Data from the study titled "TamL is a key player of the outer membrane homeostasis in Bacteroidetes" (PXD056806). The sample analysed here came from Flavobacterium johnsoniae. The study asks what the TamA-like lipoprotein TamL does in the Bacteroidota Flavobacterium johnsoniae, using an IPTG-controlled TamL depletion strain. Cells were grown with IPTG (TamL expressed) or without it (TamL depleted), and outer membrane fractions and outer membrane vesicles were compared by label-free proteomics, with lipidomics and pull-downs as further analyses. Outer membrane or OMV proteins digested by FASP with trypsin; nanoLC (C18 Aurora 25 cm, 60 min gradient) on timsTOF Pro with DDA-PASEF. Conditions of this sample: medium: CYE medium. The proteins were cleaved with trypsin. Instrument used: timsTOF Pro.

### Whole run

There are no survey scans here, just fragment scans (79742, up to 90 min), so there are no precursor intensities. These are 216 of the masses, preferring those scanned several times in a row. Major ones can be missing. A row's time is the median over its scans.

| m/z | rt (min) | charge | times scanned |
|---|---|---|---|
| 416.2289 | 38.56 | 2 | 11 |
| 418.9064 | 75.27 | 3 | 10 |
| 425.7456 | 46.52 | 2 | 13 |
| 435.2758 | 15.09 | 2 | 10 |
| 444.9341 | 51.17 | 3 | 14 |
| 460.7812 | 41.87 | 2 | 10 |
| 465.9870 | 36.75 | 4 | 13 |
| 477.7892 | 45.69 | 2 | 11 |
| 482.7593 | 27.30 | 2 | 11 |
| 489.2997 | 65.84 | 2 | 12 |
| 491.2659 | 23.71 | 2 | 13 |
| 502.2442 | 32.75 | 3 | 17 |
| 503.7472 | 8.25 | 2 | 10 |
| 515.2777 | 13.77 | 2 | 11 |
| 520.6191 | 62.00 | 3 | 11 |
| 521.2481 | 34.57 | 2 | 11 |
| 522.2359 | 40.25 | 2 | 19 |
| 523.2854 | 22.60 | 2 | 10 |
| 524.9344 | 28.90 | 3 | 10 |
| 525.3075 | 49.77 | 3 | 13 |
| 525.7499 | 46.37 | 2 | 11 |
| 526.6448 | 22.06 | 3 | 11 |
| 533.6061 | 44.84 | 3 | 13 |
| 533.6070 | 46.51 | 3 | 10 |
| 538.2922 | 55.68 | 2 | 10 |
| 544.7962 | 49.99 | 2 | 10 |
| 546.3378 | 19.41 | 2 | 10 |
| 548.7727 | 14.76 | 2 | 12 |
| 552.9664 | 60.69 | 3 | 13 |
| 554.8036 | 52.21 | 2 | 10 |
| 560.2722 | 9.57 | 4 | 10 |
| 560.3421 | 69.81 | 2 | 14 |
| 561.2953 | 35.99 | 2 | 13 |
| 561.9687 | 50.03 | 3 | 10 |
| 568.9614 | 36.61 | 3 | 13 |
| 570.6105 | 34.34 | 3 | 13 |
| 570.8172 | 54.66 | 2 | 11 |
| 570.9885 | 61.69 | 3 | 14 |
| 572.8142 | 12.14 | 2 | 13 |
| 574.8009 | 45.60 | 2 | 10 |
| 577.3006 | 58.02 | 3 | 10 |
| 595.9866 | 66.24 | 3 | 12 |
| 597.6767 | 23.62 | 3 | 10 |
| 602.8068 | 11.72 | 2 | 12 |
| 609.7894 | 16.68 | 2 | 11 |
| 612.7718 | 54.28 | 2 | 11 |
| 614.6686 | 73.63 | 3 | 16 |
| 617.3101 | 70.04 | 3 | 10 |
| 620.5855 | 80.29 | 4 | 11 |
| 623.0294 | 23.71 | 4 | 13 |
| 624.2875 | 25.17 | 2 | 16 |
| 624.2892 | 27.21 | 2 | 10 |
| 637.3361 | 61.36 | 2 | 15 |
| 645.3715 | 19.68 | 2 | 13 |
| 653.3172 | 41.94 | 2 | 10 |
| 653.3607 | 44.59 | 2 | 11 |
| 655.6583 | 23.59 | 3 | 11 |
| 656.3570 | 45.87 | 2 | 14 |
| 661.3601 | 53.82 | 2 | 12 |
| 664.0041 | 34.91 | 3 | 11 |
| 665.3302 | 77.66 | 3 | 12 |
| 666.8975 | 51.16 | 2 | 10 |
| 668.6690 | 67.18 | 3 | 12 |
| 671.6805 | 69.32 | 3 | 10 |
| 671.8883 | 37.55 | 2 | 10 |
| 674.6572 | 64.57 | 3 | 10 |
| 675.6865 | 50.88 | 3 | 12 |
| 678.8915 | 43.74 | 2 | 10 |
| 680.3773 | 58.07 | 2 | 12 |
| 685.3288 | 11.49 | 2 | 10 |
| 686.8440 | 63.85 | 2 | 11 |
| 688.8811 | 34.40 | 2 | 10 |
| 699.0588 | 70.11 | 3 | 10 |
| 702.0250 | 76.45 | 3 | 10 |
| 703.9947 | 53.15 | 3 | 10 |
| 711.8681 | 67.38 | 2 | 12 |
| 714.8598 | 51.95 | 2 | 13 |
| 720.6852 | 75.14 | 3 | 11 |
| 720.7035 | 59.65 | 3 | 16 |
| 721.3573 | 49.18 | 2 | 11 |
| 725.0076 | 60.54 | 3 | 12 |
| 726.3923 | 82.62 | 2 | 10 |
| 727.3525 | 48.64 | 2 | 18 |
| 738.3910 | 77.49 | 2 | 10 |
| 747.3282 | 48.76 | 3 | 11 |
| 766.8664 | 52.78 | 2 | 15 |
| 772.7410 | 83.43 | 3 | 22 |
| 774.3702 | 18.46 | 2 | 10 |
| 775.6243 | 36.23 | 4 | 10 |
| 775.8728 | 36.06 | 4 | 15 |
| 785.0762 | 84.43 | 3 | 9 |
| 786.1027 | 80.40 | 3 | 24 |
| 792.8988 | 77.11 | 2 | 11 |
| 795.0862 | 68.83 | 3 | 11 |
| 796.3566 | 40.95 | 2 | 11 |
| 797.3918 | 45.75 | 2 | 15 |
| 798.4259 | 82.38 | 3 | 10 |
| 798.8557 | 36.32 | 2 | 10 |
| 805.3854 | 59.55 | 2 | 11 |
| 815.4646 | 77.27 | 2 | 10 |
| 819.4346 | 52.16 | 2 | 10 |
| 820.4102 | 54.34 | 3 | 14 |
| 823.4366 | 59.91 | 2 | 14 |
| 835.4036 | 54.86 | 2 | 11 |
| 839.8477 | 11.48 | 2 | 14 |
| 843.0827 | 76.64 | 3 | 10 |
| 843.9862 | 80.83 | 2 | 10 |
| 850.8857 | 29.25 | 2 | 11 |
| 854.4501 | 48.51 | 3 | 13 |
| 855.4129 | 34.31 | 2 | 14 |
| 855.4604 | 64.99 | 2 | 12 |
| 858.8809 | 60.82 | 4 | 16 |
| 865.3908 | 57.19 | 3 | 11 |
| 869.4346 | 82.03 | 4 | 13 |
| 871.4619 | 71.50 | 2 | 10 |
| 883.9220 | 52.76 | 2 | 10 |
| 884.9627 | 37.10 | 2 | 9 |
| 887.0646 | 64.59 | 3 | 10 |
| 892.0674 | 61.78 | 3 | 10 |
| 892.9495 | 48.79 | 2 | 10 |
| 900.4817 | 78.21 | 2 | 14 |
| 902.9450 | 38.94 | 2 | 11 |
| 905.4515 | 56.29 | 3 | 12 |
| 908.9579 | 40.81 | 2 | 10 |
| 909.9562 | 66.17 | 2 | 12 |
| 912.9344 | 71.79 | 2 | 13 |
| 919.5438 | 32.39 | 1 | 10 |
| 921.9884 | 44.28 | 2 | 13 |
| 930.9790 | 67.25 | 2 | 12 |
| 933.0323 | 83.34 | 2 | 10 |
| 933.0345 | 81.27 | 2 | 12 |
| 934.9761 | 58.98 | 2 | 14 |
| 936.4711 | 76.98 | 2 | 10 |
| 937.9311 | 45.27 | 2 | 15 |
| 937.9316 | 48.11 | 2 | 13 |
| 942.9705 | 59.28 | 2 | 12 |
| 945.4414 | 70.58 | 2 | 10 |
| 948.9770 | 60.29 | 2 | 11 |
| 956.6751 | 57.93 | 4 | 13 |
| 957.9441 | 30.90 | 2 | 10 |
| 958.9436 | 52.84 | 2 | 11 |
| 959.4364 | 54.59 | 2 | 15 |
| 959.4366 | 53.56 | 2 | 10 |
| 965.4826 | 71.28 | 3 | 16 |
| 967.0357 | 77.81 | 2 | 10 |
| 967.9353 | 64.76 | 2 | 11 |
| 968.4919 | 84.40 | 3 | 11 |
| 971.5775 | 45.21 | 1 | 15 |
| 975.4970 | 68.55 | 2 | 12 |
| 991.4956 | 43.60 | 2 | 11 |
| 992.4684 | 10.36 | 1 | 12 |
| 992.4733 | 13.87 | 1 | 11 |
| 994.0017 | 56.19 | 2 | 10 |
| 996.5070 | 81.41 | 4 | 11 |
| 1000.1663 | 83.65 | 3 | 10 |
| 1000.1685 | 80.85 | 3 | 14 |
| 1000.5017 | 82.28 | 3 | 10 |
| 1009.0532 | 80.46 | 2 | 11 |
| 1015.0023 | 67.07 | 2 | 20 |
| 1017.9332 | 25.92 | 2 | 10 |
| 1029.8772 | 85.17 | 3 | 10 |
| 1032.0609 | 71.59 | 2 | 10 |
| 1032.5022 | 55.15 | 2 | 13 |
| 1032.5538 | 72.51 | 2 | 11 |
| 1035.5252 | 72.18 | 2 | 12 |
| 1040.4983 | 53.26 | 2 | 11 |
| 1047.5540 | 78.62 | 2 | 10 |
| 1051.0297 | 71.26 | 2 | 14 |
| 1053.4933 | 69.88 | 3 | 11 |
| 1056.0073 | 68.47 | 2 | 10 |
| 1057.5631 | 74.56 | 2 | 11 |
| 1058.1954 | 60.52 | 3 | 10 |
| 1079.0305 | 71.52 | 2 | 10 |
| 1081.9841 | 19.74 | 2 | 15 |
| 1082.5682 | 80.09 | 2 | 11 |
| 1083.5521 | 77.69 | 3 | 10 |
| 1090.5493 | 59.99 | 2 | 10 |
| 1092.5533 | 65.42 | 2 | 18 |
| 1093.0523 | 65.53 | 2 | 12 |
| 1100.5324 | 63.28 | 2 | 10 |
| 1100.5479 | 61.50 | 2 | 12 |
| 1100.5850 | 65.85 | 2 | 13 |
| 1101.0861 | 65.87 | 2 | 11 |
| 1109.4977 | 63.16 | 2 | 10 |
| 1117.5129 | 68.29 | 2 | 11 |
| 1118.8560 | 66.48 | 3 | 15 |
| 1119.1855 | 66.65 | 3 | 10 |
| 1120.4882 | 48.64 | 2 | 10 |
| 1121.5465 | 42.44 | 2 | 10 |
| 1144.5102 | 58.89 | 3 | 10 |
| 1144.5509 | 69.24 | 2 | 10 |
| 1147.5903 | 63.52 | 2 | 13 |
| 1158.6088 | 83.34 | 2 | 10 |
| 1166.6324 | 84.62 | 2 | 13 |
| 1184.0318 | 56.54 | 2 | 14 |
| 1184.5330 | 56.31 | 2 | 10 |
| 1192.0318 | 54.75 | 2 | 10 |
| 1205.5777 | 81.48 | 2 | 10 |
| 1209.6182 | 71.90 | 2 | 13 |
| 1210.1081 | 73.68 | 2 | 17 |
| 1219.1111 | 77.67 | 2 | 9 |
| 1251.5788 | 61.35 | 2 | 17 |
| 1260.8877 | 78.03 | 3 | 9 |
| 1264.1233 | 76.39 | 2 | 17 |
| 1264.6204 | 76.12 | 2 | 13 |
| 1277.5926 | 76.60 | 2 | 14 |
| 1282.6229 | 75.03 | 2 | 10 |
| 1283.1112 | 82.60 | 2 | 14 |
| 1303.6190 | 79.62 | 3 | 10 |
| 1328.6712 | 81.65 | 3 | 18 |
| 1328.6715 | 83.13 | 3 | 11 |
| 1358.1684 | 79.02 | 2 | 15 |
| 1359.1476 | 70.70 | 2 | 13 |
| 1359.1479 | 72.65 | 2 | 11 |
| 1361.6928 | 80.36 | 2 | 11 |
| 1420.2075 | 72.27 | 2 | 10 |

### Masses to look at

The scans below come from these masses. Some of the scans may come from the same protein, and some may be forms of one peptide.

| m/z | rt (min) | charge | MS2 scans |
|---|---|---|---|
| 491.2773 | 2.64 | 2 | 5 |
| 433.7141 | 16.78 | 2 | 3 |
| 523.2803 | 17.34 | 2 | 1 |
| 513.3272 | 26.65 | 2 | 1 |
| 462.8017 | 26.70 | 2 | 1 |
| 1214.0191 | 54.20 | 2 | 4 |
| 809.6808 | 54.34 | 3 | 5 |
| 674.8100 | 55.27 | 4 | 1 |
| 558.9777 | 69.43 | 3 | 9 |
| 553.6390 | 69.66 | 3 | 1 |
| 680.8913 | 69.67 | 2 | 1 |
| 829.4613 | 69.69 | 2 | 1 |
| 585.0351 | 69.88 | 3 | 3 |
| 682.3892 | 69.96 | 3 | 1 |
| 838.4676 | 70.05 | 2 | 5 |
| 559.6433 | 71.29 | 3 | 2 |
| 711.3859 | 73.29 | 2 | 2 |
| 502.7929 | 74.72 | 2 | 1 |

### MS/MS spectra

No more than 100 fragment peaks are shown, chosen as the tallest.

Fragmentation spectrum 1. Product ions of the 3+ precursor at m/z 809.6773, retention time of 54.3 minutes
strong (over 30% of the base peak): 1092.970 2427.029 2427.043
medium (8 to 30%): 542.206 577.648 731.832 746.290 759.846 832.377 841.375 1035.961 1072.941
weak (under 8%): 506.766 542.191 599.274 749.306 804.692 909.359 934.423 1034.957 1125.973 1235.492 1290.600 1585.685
Peptide matches:
  GWDSNWYGGNDYGDKLAEDHK (confidence 90%)
Protein: Small ribosomal subunit protein uS3 (rpsC, A5FMZ4)
Fragment matches: 506.766 (y9++); 542.206 (b5-H2O); 599.274 (y5); 746.290 (b6); 759.846 (y14++); 832.377 (y15-H2O++); 841.375 (y15++); 909.359 (b7); 934.423 (y16++); 1034.957 (y18++); 1290.600 (y11); 2427.029 (precursor)

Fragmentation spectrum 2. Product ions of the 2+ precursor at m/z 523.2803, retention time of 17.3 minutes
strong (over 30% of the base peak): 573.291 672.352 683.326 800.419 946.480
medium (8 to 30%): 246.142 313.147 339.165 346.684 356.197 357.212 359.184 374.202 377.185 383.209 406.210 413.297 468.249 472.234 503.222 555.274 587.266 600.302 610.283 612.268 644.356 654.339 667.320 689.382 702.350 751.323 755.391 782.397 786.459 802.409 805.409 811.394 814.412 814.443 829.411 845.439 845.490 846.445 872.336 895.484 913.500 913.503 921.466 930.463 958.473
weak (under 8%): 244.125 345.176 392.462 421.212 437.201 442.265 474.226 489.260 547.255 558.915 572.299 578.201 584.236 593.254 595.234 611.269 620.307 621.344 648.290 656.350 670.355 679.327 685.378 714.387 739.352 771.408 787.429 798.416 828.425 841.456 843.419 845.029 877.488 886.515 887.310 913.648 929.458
Peptide matches:
  VTDKEVQIN (confidence 99%)
Protein: Small ribosomal subunit protein uS3 (rpsC, A5FMZ4)
Fragment matches: 246.142 (y2); 345.176 (internal-TDK); 357.212 (internal-KEV); 374.202 (y3); 555.274 (b5-H2O); 573.291 (b5); 644.356 (a6); 654.339 (b6-H2O); 672.352 (b6); 782.397 (b7-H2O); 800.419 (b7); 828.425 (y7-NH3); 845.439 (y7); 846.445 (y7 isotope); 895.484 (b8-H2O); 913.500 (b8); 929.458 (y8-NH3); 946.480 (y8)

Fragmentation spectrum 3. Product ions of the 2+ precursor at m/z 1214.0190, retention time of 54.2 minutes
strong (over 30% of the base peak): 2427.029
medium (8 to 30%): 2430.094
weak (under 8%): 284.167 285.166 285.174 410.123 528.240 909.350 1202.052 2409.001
Peptide matches:
  GWDSNWYGGNDYGDKLAEDHK (confidence 60%)
Protein: Small ribosomal subunit protein uS3 (rpsC, A5FMZ4), if the peptide is right
Fragment matches: 284.167 (y2); 528.240 (y4); 909.350 (b7); 2427.029 (precursor)

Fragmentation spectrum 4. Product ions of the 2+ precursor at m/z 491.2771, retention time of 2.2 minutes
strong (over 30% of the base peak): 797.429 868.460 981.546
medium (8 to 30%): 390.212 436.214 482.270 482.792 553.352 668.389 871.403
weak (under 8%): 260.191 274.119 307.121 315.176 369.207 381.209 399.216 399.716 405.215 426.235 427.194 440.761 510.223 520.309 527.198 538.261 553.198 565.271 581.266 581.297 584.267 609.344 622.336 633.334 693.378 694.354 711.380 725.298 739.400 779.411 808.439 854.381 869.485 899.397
Peptide matches:
  LAEDHKIR (confidence 99%)
Protein: Small ribosomal subunit protein uS3 (rpsC, A5FMZ4)
Fragment matches: 390.212 (y6-H2O++); 399.216 (y6++); 482.270 (precursor-H2O++); 553.352 (y4); 668.389 (y5); 694.354 (b6); 779.411 (y6-H2O); 797.429 (y6); 868.460 (y7); 981.546 (precursor)

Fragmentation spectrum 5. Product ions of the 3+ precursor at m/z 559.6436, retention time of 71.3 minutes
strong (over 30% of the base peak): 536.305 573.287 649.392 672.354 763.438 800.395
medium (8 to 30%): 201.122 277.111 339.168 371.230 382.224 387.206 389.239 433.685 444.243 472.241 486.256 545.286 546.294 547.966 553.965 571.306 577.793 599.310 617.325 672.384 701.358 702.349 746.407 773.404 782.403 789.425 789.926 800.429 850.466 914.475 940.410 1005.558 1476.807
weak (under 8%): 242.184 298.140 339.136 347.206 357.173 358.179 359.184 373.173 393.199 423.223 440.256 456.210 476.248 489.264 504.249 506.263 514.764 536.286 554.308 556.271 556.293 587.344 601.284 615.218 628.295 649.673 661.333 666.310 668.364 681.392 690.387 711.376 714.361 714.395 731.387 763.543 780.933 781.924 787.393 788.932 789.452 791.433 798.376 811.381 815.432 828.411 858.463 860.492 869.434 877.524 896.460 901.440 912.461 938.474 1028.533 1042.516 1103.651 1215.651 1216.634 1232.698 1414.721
Against scan 2, the neutral mass is about 631.36 Da heavier. Shared peaks include that scan's b5 and b6. Shifted by that mass: scan 2's y3 to 1005.558 (y8 here), y7 to 1476.807 (y12 here).
Peptide matches:
  VTDKEVQ[Deamidated]INIFEIK (confidence 95%)
Protein: Small ribosomal subunit protein uS3 (rpsC, A5FMZ4)
Fragment matches: 201.122 (b2); 242.184 (y2-H2O); 298.140 (b3-H2O); 371.230 (y3-H2O); 373.173 (internal-DKE); 382.224 (y6++); 389.239 (y3); 444.243 (b4); 472.241 (internal-DKEV); 486.256 (internal-KEVQ[Deamidated]); 514.764 (b9++); 536.305 (y4); 553.965 (precursor-NH3+++); 556.271 (b5-NH3); 571.306 (b10++); 573.287 (b5); 649.392 (y5); 672.354 (b6); 672.384 (y11-H2O++); 681.392 (y11++); 746.407 (y6-NH3); 763.438 (y6); 789.425 (y13++); 789.926 (y13++ isotope); 896.460 (b8-H2O); 914.475 (b8); 1005.558 (y8); 1028.533 (b9); 1215.651 (y10-H2O); 1216.634 (y10-NH3); 1476.807 (y12)

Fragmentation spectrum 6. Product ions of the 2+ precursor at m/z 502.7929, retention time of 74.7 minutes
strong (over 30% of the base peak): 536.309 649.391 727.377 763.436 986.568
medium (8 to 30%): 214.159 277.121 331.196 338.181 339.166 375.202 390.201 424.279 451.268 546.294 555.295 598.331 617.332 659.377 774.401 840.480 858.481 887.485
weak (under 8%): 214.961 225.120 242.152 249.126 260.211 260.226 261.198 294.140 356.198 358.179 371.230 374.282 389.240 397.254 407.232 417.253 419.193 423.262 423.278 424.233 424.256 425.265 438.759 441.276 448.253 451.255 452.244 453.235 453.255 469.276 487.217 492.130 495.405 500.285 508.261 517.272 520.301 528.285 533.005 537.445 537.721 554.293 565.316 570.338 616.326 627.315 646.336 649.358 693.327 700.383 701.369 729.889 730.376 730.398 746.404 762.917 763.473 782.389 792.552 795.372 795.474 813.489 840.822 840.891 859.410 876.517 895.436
Against scan 5, this peptide measures about 672.34 Da lighter. Recurring here: scan 5's y3, y4, y5 and y6. Moved by the same mass: scan 5's b9 to 356.198 (b3 here).
Peptide matches:
  QINIFEIK (confidence 99%)
Protein: Small ribosomal subunit protein uS3 (rpsC, A5FMZ4)
Fragment matches: 214.159 (a2); 225.120 (b2-NH3); 242.152 (b2); 338.181 (b3-H2O); 339.166 (b3-NH3); 356.198 (b3); 371.230 (y3-H2O); 375.202 (internal-NIF); 389.240 (y3); 390.201 (internal-IFE); 438.759 (y7++); 451.268 (b4-H2O); 452.244 (b4-NH3); 469.276 (b4); 536.309 (y4); 598.331 (b5-H2O); 649.391 (y5); 727.377 (b6-H2O); 746.404 (y6-NH3); 763.436 (y6); 858.481 (b7); 876.517 (y7)

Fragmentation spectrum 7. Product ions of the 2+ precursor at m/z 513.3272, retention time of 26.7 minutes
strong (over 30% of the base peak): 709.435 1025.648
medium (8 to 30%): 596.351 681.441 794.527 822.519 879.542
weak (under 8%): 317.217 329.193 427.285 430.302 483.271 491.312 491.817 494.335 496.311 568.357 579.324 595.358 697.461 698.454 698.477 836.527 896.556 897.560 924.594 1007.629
Peptide matches:
  TARPGIIIGK (confidence 99%)
Protein: Small ribosomal subunit protein uS3 (rpsC, A5FMZ4)
Fragment matches: 317.217 (y3); 329.193 (b3); 427.285 (y8++); 430.302 (y4); 483.271 (b5); 494.335 (internal-PGIII); 568.357 (a6); 579.324 (b6-NH3); 596.351 (b6); 681.441 (a7); 697.461 (y7); 709.435 (b7); 794.527 (a8); 822.519 (b8); 836.527 (y8-NH3); 879.542 (b9); 924.594 (y9); 1025.648 (precursor)

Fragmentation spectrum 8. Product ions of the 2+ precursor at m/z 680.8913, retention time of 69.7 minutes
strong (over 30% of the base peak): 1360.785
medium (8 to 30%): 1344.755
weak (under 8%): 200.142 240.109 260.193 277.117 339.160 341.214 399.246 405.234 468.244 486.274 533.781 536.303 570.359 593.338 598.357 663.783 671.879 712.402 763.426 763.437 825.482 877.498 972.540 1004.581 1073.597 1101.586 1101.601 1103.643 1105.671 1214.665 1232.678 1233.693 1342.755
Against scan 6, this peptide measures about 356.20 Da heavier. The peaks in common include scan 6's y4 and y6. Shifted by that mass: scan 6's b2 to 598.357 (b5 here), b3 to 712.402 (b6 here), b4 to 825.482 (b7 here), b7 to 1214.665 (b10 here).
Peptide matches:
  KEVQINIFEIK (confidence 99%)
Protein: Small ribosomal subunit protein uS3 (rpsC, A5FMZ4)
Fragment matches: 260.193 (y2); 468.244 (b4-NH3); 536.303 (y4); 570.359 (a5); 598.357 (b5); 671.879 (precursor-H2O++); 712.402 (b6); 763.437 (y6); 825.482 (b7); 972.540 (b8); 1004.581 (y8); 1073.597 (a9); 1101.601 (b9); 1103.643 (y9); 1214.665 (b10); 1232.678 (y10); 1360.785 (precursor)

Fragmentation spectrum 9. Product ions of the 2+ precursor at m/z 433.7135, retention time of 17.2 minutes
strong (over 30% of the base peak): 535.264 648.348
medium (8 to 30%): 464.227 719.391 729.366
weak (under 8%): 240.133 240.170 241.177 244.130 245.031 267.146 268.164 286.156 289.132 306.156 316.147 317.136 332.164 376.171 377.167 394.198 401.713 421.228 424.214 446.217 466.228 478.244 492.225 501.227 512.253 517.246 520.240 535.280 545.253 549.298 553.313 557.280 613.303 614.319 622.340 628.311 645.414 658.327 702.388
Peptide matches:
  M[Oxidation]AIAASMR (confidence 99%)
Protein: Small ribosomal subunit protein uS3 (rpsC, A5FMZ4)
Fragment matches: 268.164 (b3-CH4SO); 289.132 (y2-NH3); 306.156 (y2); 332.164 (b3); 401.713 (precursor-CH4SO++); 446.217 (y4-H2O); 464.227 (y4); 517.246 (y5-H2O); 535.264 (y5); 628.311 (b7-CH4SO); 648.348 (y6); 719.391 (y7)

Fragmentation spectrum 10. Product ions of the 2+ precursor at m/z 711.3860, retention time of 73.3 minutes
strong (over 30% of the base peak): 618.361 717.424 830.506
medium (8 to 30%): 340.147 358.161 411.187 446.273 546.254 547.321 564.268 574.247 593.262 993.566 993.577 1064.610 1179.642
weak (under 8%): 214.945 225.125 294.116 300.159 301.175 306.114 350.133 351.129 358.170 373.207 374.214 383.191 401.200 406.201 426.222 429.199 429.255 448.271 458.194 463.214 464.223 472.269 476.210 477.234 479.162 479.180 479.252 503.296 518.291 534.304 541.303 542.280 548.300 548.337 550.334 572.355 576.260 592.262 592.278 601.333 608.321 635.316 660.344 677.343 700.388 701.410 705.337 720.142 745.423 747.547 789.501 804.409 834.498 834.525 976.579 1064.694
Peptide matches:
  ELDAYLVATSIAR (confidence 99%)
Protein: Small ribosomal subunit protein uS3 (rpsC, A5FMZ4)
Fragment matches: 225.125 (b2-H2O); 301.175 (y6-NH3++); 340.147 (b3-H2O); 350.133 (internal-DAY); 358.161 (b3); 373.207 (internal-ATSI); 401.200 (a4); 411.187 (b4-H2O); 429.199 (b4); 446.273 (y4); 547.321 (y5); 564.268 (a5); 574.247 (b5-H2O); 592.262 (b5); 601.333 (y6-NH3); 618.361 (y6); 700.388 (y7-NH3); 705.337 (b6); 717.424 (y7); 804.409 (b7); 830.506 (y8); 993.577 (y9); 1064.610 (y10); 1179.642 (y11)

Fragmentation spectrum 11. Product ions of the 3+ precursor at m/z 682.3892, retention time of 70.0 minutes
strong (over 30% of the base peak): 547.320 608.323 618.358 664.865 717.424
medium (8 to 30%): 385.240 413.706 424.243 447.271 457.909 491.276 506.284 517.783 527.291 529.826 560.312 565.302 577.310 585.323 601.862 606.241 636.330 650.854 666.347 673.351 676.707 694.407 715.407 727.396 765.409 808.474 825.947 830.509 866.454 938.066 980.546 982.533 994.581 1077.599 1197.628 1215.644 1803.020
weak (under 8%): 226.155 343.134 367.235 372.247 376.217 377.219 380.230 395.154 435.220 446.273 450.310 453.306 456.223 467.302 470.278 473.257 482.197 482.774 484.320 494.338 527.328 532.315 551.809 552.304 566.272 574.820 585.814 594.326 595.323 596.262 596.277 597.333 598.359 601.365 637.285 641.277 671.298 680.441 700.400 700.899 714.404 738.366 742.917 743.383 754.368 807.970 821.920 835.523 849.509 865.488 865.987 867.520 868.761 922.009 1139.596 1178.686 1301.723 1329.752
Against scan 10, the neutral mass is about 623.39 Da heavier. Shared peaks include that scan's y4, y5, y6, y7 and y8. Shifted by that mass: scan 10's b5 to 1215.644 (b10 here), y11 to 1803.020 (y16 here).
Peptide matches:
  EIKRPELDAYLVATSIAR (confidence 99%)
Protein: Small ribosomal subunit protein uS3 (rpsC, A5FMZ4)
Fragment matches: 377.219 (b6++); 446.273 (y4); 491.276 (b8++); 517.783 (b9-H2O++); 527.328 (b4); 547.320 (y5); 608.323 (b10++); 618.358 (y6); 664.865 (b11++); 676.707 (precursor-NH3+++); 700.400 (y7-NH3); 714.404 (b12++); 717.424 (y7); 830.509 (y8); 1197.628 (b10-H2O); 1215.644 (b10); 1803.020 (y16)

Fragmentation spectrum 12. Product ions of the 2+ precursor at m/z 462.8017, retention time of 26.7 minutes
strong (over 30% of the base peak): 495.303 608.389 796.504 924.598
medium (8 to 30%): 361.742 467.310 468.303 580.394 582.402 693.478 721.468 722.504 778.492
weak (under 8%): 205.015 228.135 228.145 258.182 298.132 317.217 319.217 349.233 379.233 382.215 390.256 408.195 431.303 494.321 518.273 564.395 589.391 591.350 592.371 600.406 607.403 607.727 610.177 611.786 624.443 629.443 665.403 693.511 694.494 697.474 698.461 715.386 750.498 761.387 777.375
Compared with scan 7, the neutral mass is about 101.05 Da lighter. Recurring here: scan 7's y3. Moved by the same mass: scan 7's b3 to 228.145 (b2 here), b5 to 382.215 (b4 here), b6 to 495.303 (b5 here), b7 to 608.389 (b6 here), b8 to 721.468 (b7 here).
Peptide matches:
  ARPGIIIGK (confidence 99%)
Protein: Small ribosomal subunit protein uS3 (rpsC, A5FMZ4)
Fragment matches: 228.145 (b2); 317.217 (y3); 349.233 (y7++); 382.215 (b4); 467.310 (a5); 495.303 (b5); 580.394 (a6); 600.406 (y6); 608.389 (b6); 693.478 (a7); 721.468 (b7); 750.498 (a8); 778.492 (b8); 924.598 (precursor)

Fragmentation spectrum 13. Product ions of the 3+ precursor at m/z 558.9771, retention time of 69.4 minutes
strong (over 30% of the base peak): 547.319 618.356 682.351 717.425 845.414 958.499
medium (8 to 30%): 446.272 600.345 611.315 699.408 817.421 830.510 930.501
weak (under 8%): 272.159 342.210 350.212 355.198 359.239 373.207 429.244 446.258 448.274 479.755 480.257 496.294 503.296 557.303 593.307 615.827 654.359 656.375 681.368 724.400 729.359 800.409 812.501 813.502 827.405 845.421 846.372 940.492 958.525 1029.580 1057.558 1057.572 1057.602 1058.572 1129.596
Compared with scan 10, this peptide measures about 253.15 Da heavier. Recurring here: that scan's y4, y5, y6, y7 and y8. Shifted by that mass: scan 10's b3 to 611.315 (b5 here), b4 to 682.351 (b6 here), b5 to 845.414 (b7 here), b6 to 958.499 (b8 here), b7 to 1057.572 (b9 here).
Peptide matches:
  RPELDAYLVATSIAR (confidence 99%)
Protein: Small ribosomal subunit protein uS3 (rpsC, A5FMZ4)
Fragment matches: 272.159 (internal-VAT); 342.210 (y3-NH3); 350.212 (y7-H2O++); 359.239 (y3); 373.207 (internal-ATSI); 429.244 (y4-NH3); 446.272 (y4); 479.755 (b8++); 480.257 (b8++ isotope); 547.319 (y5); 593.307 (b5-H2O); 600.345 (y6-H2O); 611.315 (b5); 618.356 (y6); 654.359 (a6); 682.351 (b6); 699.408 (y7-H2O); 717.425 (y7); 812.501 (y8-H2O); 817.421 (a7); 827.405 (b7-H2O); 830.510 (y8); 845.414 (b7); 930.501 (a8); 940.492 (b8-H2O); 958.499 (b8); 1057.572 (b9)

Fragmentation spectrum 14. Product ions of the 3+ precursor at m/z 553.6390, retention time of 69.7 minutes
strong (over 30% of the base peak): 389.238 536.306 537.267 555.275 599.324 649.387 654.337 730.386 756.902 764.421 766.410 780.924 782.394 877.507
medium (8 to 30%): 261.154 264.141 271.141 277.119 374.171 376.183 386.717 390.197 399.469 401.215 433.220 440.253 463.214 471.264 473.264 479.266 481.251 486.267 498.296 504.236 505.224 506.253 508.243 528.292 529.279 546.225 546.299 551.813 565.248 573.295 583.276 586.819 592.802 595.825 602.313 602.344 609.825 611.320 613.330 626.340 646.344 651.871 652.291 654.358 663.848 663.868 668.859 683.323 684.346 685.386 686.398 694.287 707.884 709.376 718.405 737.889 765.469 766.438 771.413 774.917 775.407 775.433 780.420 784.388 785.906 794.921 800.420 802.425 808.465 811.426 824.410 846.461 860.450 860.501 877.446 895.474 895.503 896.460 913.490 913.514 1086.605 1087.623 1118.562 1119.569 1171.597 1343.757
Relative to scan 5, the neutral mass is about 18.01 Da lighter. The peaks in common include scan 5's b5, y3, y4 and y5. Shifted by that mass, divided by the ion's charge: scan 5's y13++ to 780.420.
Peptide matches:
  VTDKEVQIN[Ammonia-loss]IFEIK (confidence 85%)
Protein: Small ribosomal subunit protein uS3 (rpsC, A5FMZ4)
Fragment matches: 389.238 (y3); 536.306 (y4); 555.275 (b5-H2O); 573.295 (b5); 599.324 (y10-H2O++); 649.387 (y5); 654.337 (b6-H2O); 663.868 (y11-NH3++); 756.902 (b13++); 771.413 (y13-H2O++); 780.420 (y13++); 782.394 (b7-H2O); 800.420 (b7); 895.503 (b8-H2O); 896.460 (b8-NH3); 913.490 (b8); 1086.605 (y9); 1343.757 (y11)

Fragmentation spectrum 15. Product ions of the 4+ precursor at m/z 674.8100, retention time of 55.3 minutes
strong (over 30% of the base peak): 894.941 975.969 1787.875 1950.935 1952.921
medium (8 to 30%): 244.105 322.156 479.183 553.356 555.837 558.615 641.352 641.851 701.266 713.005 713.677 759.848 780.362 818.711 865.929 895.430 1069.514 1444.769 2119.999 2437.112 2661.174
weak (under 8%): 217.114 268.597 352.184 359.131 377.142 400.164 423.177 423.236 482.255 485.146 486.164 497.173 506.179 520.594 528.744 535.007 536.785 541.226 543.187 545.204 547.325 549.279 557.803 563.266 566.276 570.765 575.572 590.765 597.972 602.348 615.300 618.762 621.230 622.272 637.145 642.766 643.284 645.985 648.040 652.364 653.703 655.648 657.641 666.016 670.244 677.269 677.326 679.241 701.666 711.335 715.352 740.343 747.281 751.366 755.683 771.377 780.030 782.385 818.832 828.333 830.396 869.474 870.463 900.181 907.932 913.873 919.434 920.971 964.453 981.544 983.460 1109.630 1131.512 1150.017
Peptide matches:
  GWDSNWYGGNDYGDKLAEDHKIR (confidence 99%)
Protein: Small ribosomal subunit protein uS3 (rpsC, A5FMZ4)
Fragment matches: 244.105 (b2); 359.131 (b3); 482.255 (y12+++); 520.594 (y13+++); 543.187 (b5-NH3); 553.356 (y4); 558.615 (y14+++); 641.352 (y11++); 641.851 (y11++ isotope); 713.005 (y18+++); 771.377 (y13-H2O++); 780.030 (y20+++); 780.362 (y20+++ isotope); 865.929 (y15++); 975.969 (y17++); 981.544 (y8); 1109.630 (y9); 1444.769 (y12); 1787.875 (y16); 1950.935 (y17); 2119.999 (y18-NH3)

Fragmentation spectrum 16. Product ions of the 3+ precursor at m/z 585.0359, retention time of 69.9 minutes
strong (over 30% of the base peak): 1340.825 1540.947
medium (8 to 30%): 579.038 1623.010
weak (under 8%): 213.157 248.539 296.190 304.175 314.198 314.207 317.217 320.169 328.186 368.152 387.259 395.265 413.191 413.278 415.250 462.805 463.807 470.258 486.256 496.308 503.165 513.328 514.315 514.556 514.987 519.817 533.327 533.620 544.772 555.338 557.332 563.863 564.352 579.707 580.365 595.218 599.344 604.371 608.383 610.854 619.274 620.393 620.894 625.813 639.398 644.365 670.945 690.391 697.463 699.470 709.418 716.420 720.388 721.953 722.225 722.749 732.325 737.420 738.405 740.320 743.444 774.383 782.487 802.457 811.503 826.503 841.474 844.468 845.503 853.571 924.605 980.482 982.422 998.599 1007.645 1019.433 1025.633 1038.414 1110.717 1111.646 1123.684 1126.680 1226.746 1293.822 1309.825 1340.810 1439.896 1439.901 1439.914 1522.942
Compared with scan 7, this peptide measures about 727.45 Da heavier. The peaks in common include that scan's y3, y7 and y9.
Peptide matches:
  LVTVTITTARPGIIIGK (confidence 99%)
Protein: Small ribosomal subunit protein uS3 (rpsC, A5FMZ4)
Fragment matches: 213.157 (b2); 314.207 (b3); 317.217 (y3); 395.265 (b4-H2O); 413.278 (b4); 462.805 (y9++); 496.308 (b5-H2O); 513.328 (y10++); 514.315 (b5); 519.817 (b10-H2O++); 555.338 (y11-NH3++); 579.038 (precursor-H2O+++); 620.393 (y12++); 697.463 (y7); 811.503 (b8-H2O); 853.571 (y8); 924.605 (y9); 1007.645 (y10-H2O); 1025.633 (y10); 1126.680 (y11); 1340.825 (y13); 1439.896 (y14); 1522.942 (y15-H2O); 1540.947 (y15); 1623.010 (y16-NH3)

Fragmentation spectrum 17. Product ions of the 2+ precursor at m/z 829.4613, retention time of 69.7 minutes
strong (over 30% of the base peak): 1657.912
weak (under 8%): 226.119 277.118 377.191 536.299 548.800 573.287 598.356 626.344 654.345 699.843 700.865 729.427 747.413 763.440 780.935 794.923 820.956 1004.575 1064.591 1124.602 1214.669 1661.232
Peptide matches: unassigned

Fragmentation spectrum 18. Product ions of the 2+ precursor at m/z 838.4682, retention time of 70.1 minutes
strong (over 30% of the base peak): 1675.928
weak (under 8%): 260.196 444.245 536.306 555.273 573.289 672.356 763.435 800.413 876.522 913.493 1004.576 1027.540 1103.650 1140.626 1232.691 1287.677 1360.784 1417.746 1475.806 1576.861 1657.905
Against scan 5, the neutral mass is about 0.99 Da lighter. The peaks in common include scan 5's b4, b5, b6, y4 and y6. Shifted by that mass: scan 5's b8 to 913.493, b9 to 1027.540, y8 to 1004.576, y12 to 1475.806.
Peptide matches:
  VTDKEVQINIFEIK (confidence 99%)
Protein: Small ribosomal subunit protein uS3 (rpsC, A5FMZ4)
Fragment matches: 260.196 (y2); 444.245 (b4); 536.306 (y4); 555.273 (b5-H2O); 573.289 (b5); 672.356 (b6); 763.435 (y6); 800.413 (b7); 876.522 (y7); 913.493 (b8); 1004.576 (y8); 1027.540 (b9); 1103.650 (y9); 1140.626 (b10); 1232.691 (y10); 1287.677 (b11); 1360.784 (y11); 1475.806 (y12); 1576.861 (y13); 1675.928 (precursor)

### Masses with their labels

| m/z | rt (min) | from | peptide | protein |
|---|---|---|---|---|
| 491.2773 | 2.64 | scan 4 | LAEDHKIR | rpsC |
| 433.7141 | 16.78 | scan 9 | M[Oxidation]AIAASMR | rpsC |
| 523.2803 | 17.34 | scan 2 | VTDKEVQIN | rpsC |
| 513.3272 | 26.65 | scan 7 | TARPGIIIGK | rpsC |
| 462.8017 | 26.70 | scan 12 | ARPGIIIGK | rpsC |
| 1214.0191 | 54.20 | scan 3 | GWDSNWYGGNDYGDKLAEDHK (uncertain) | rpsC, if the peptide is right |
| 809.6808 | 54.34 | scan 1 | GWDSNWYGGNDYGDKLAEDHK | rpsC |
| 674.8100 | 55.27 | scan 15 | GWDSNWYGGNDYGDKLAEDHKIR | rpsC |
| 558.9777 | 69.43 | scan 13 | RPELDAYLVATSIAR | rpsC |
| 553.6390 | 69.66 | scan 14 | VTDKEVQIN[Ammonia-loss]IFEIK | rpsC |
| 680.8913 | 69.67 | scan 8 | KEVQINIFEIK | rpsC |
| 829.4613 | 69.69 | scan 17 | unknown | - |
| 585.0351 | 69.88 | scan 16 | LVTVTITTARPGIIIGK | rpsC |
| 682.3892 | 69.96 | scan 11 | EIKRPELDAYLVATSIAR | rpsC |
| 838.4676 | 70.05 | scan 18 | VTDKEVQINIFEIK | rpsC |
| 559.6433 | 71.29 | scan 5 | VTDKEVQ[Deamidated]INIFEIK | rpsC |
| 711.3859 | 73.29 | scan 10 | ELDAYLVATSIAR | rpsC |
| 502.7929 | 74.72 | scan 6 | QINIFEIK | rpsC |

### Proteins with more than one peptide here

- Scans 1, 2, 4, 5, 6, 7, 8, 9, 10, 11, 12, 13, 14, 15, 16 and 18: 14 peptides of Small ribosomal subunit protein uS3 (rpsC, A5FMZ4). These scans cover residues 17-39, 62-78, 93-121 and 135-142 of its 252 residues. Scan 3 may belong here too.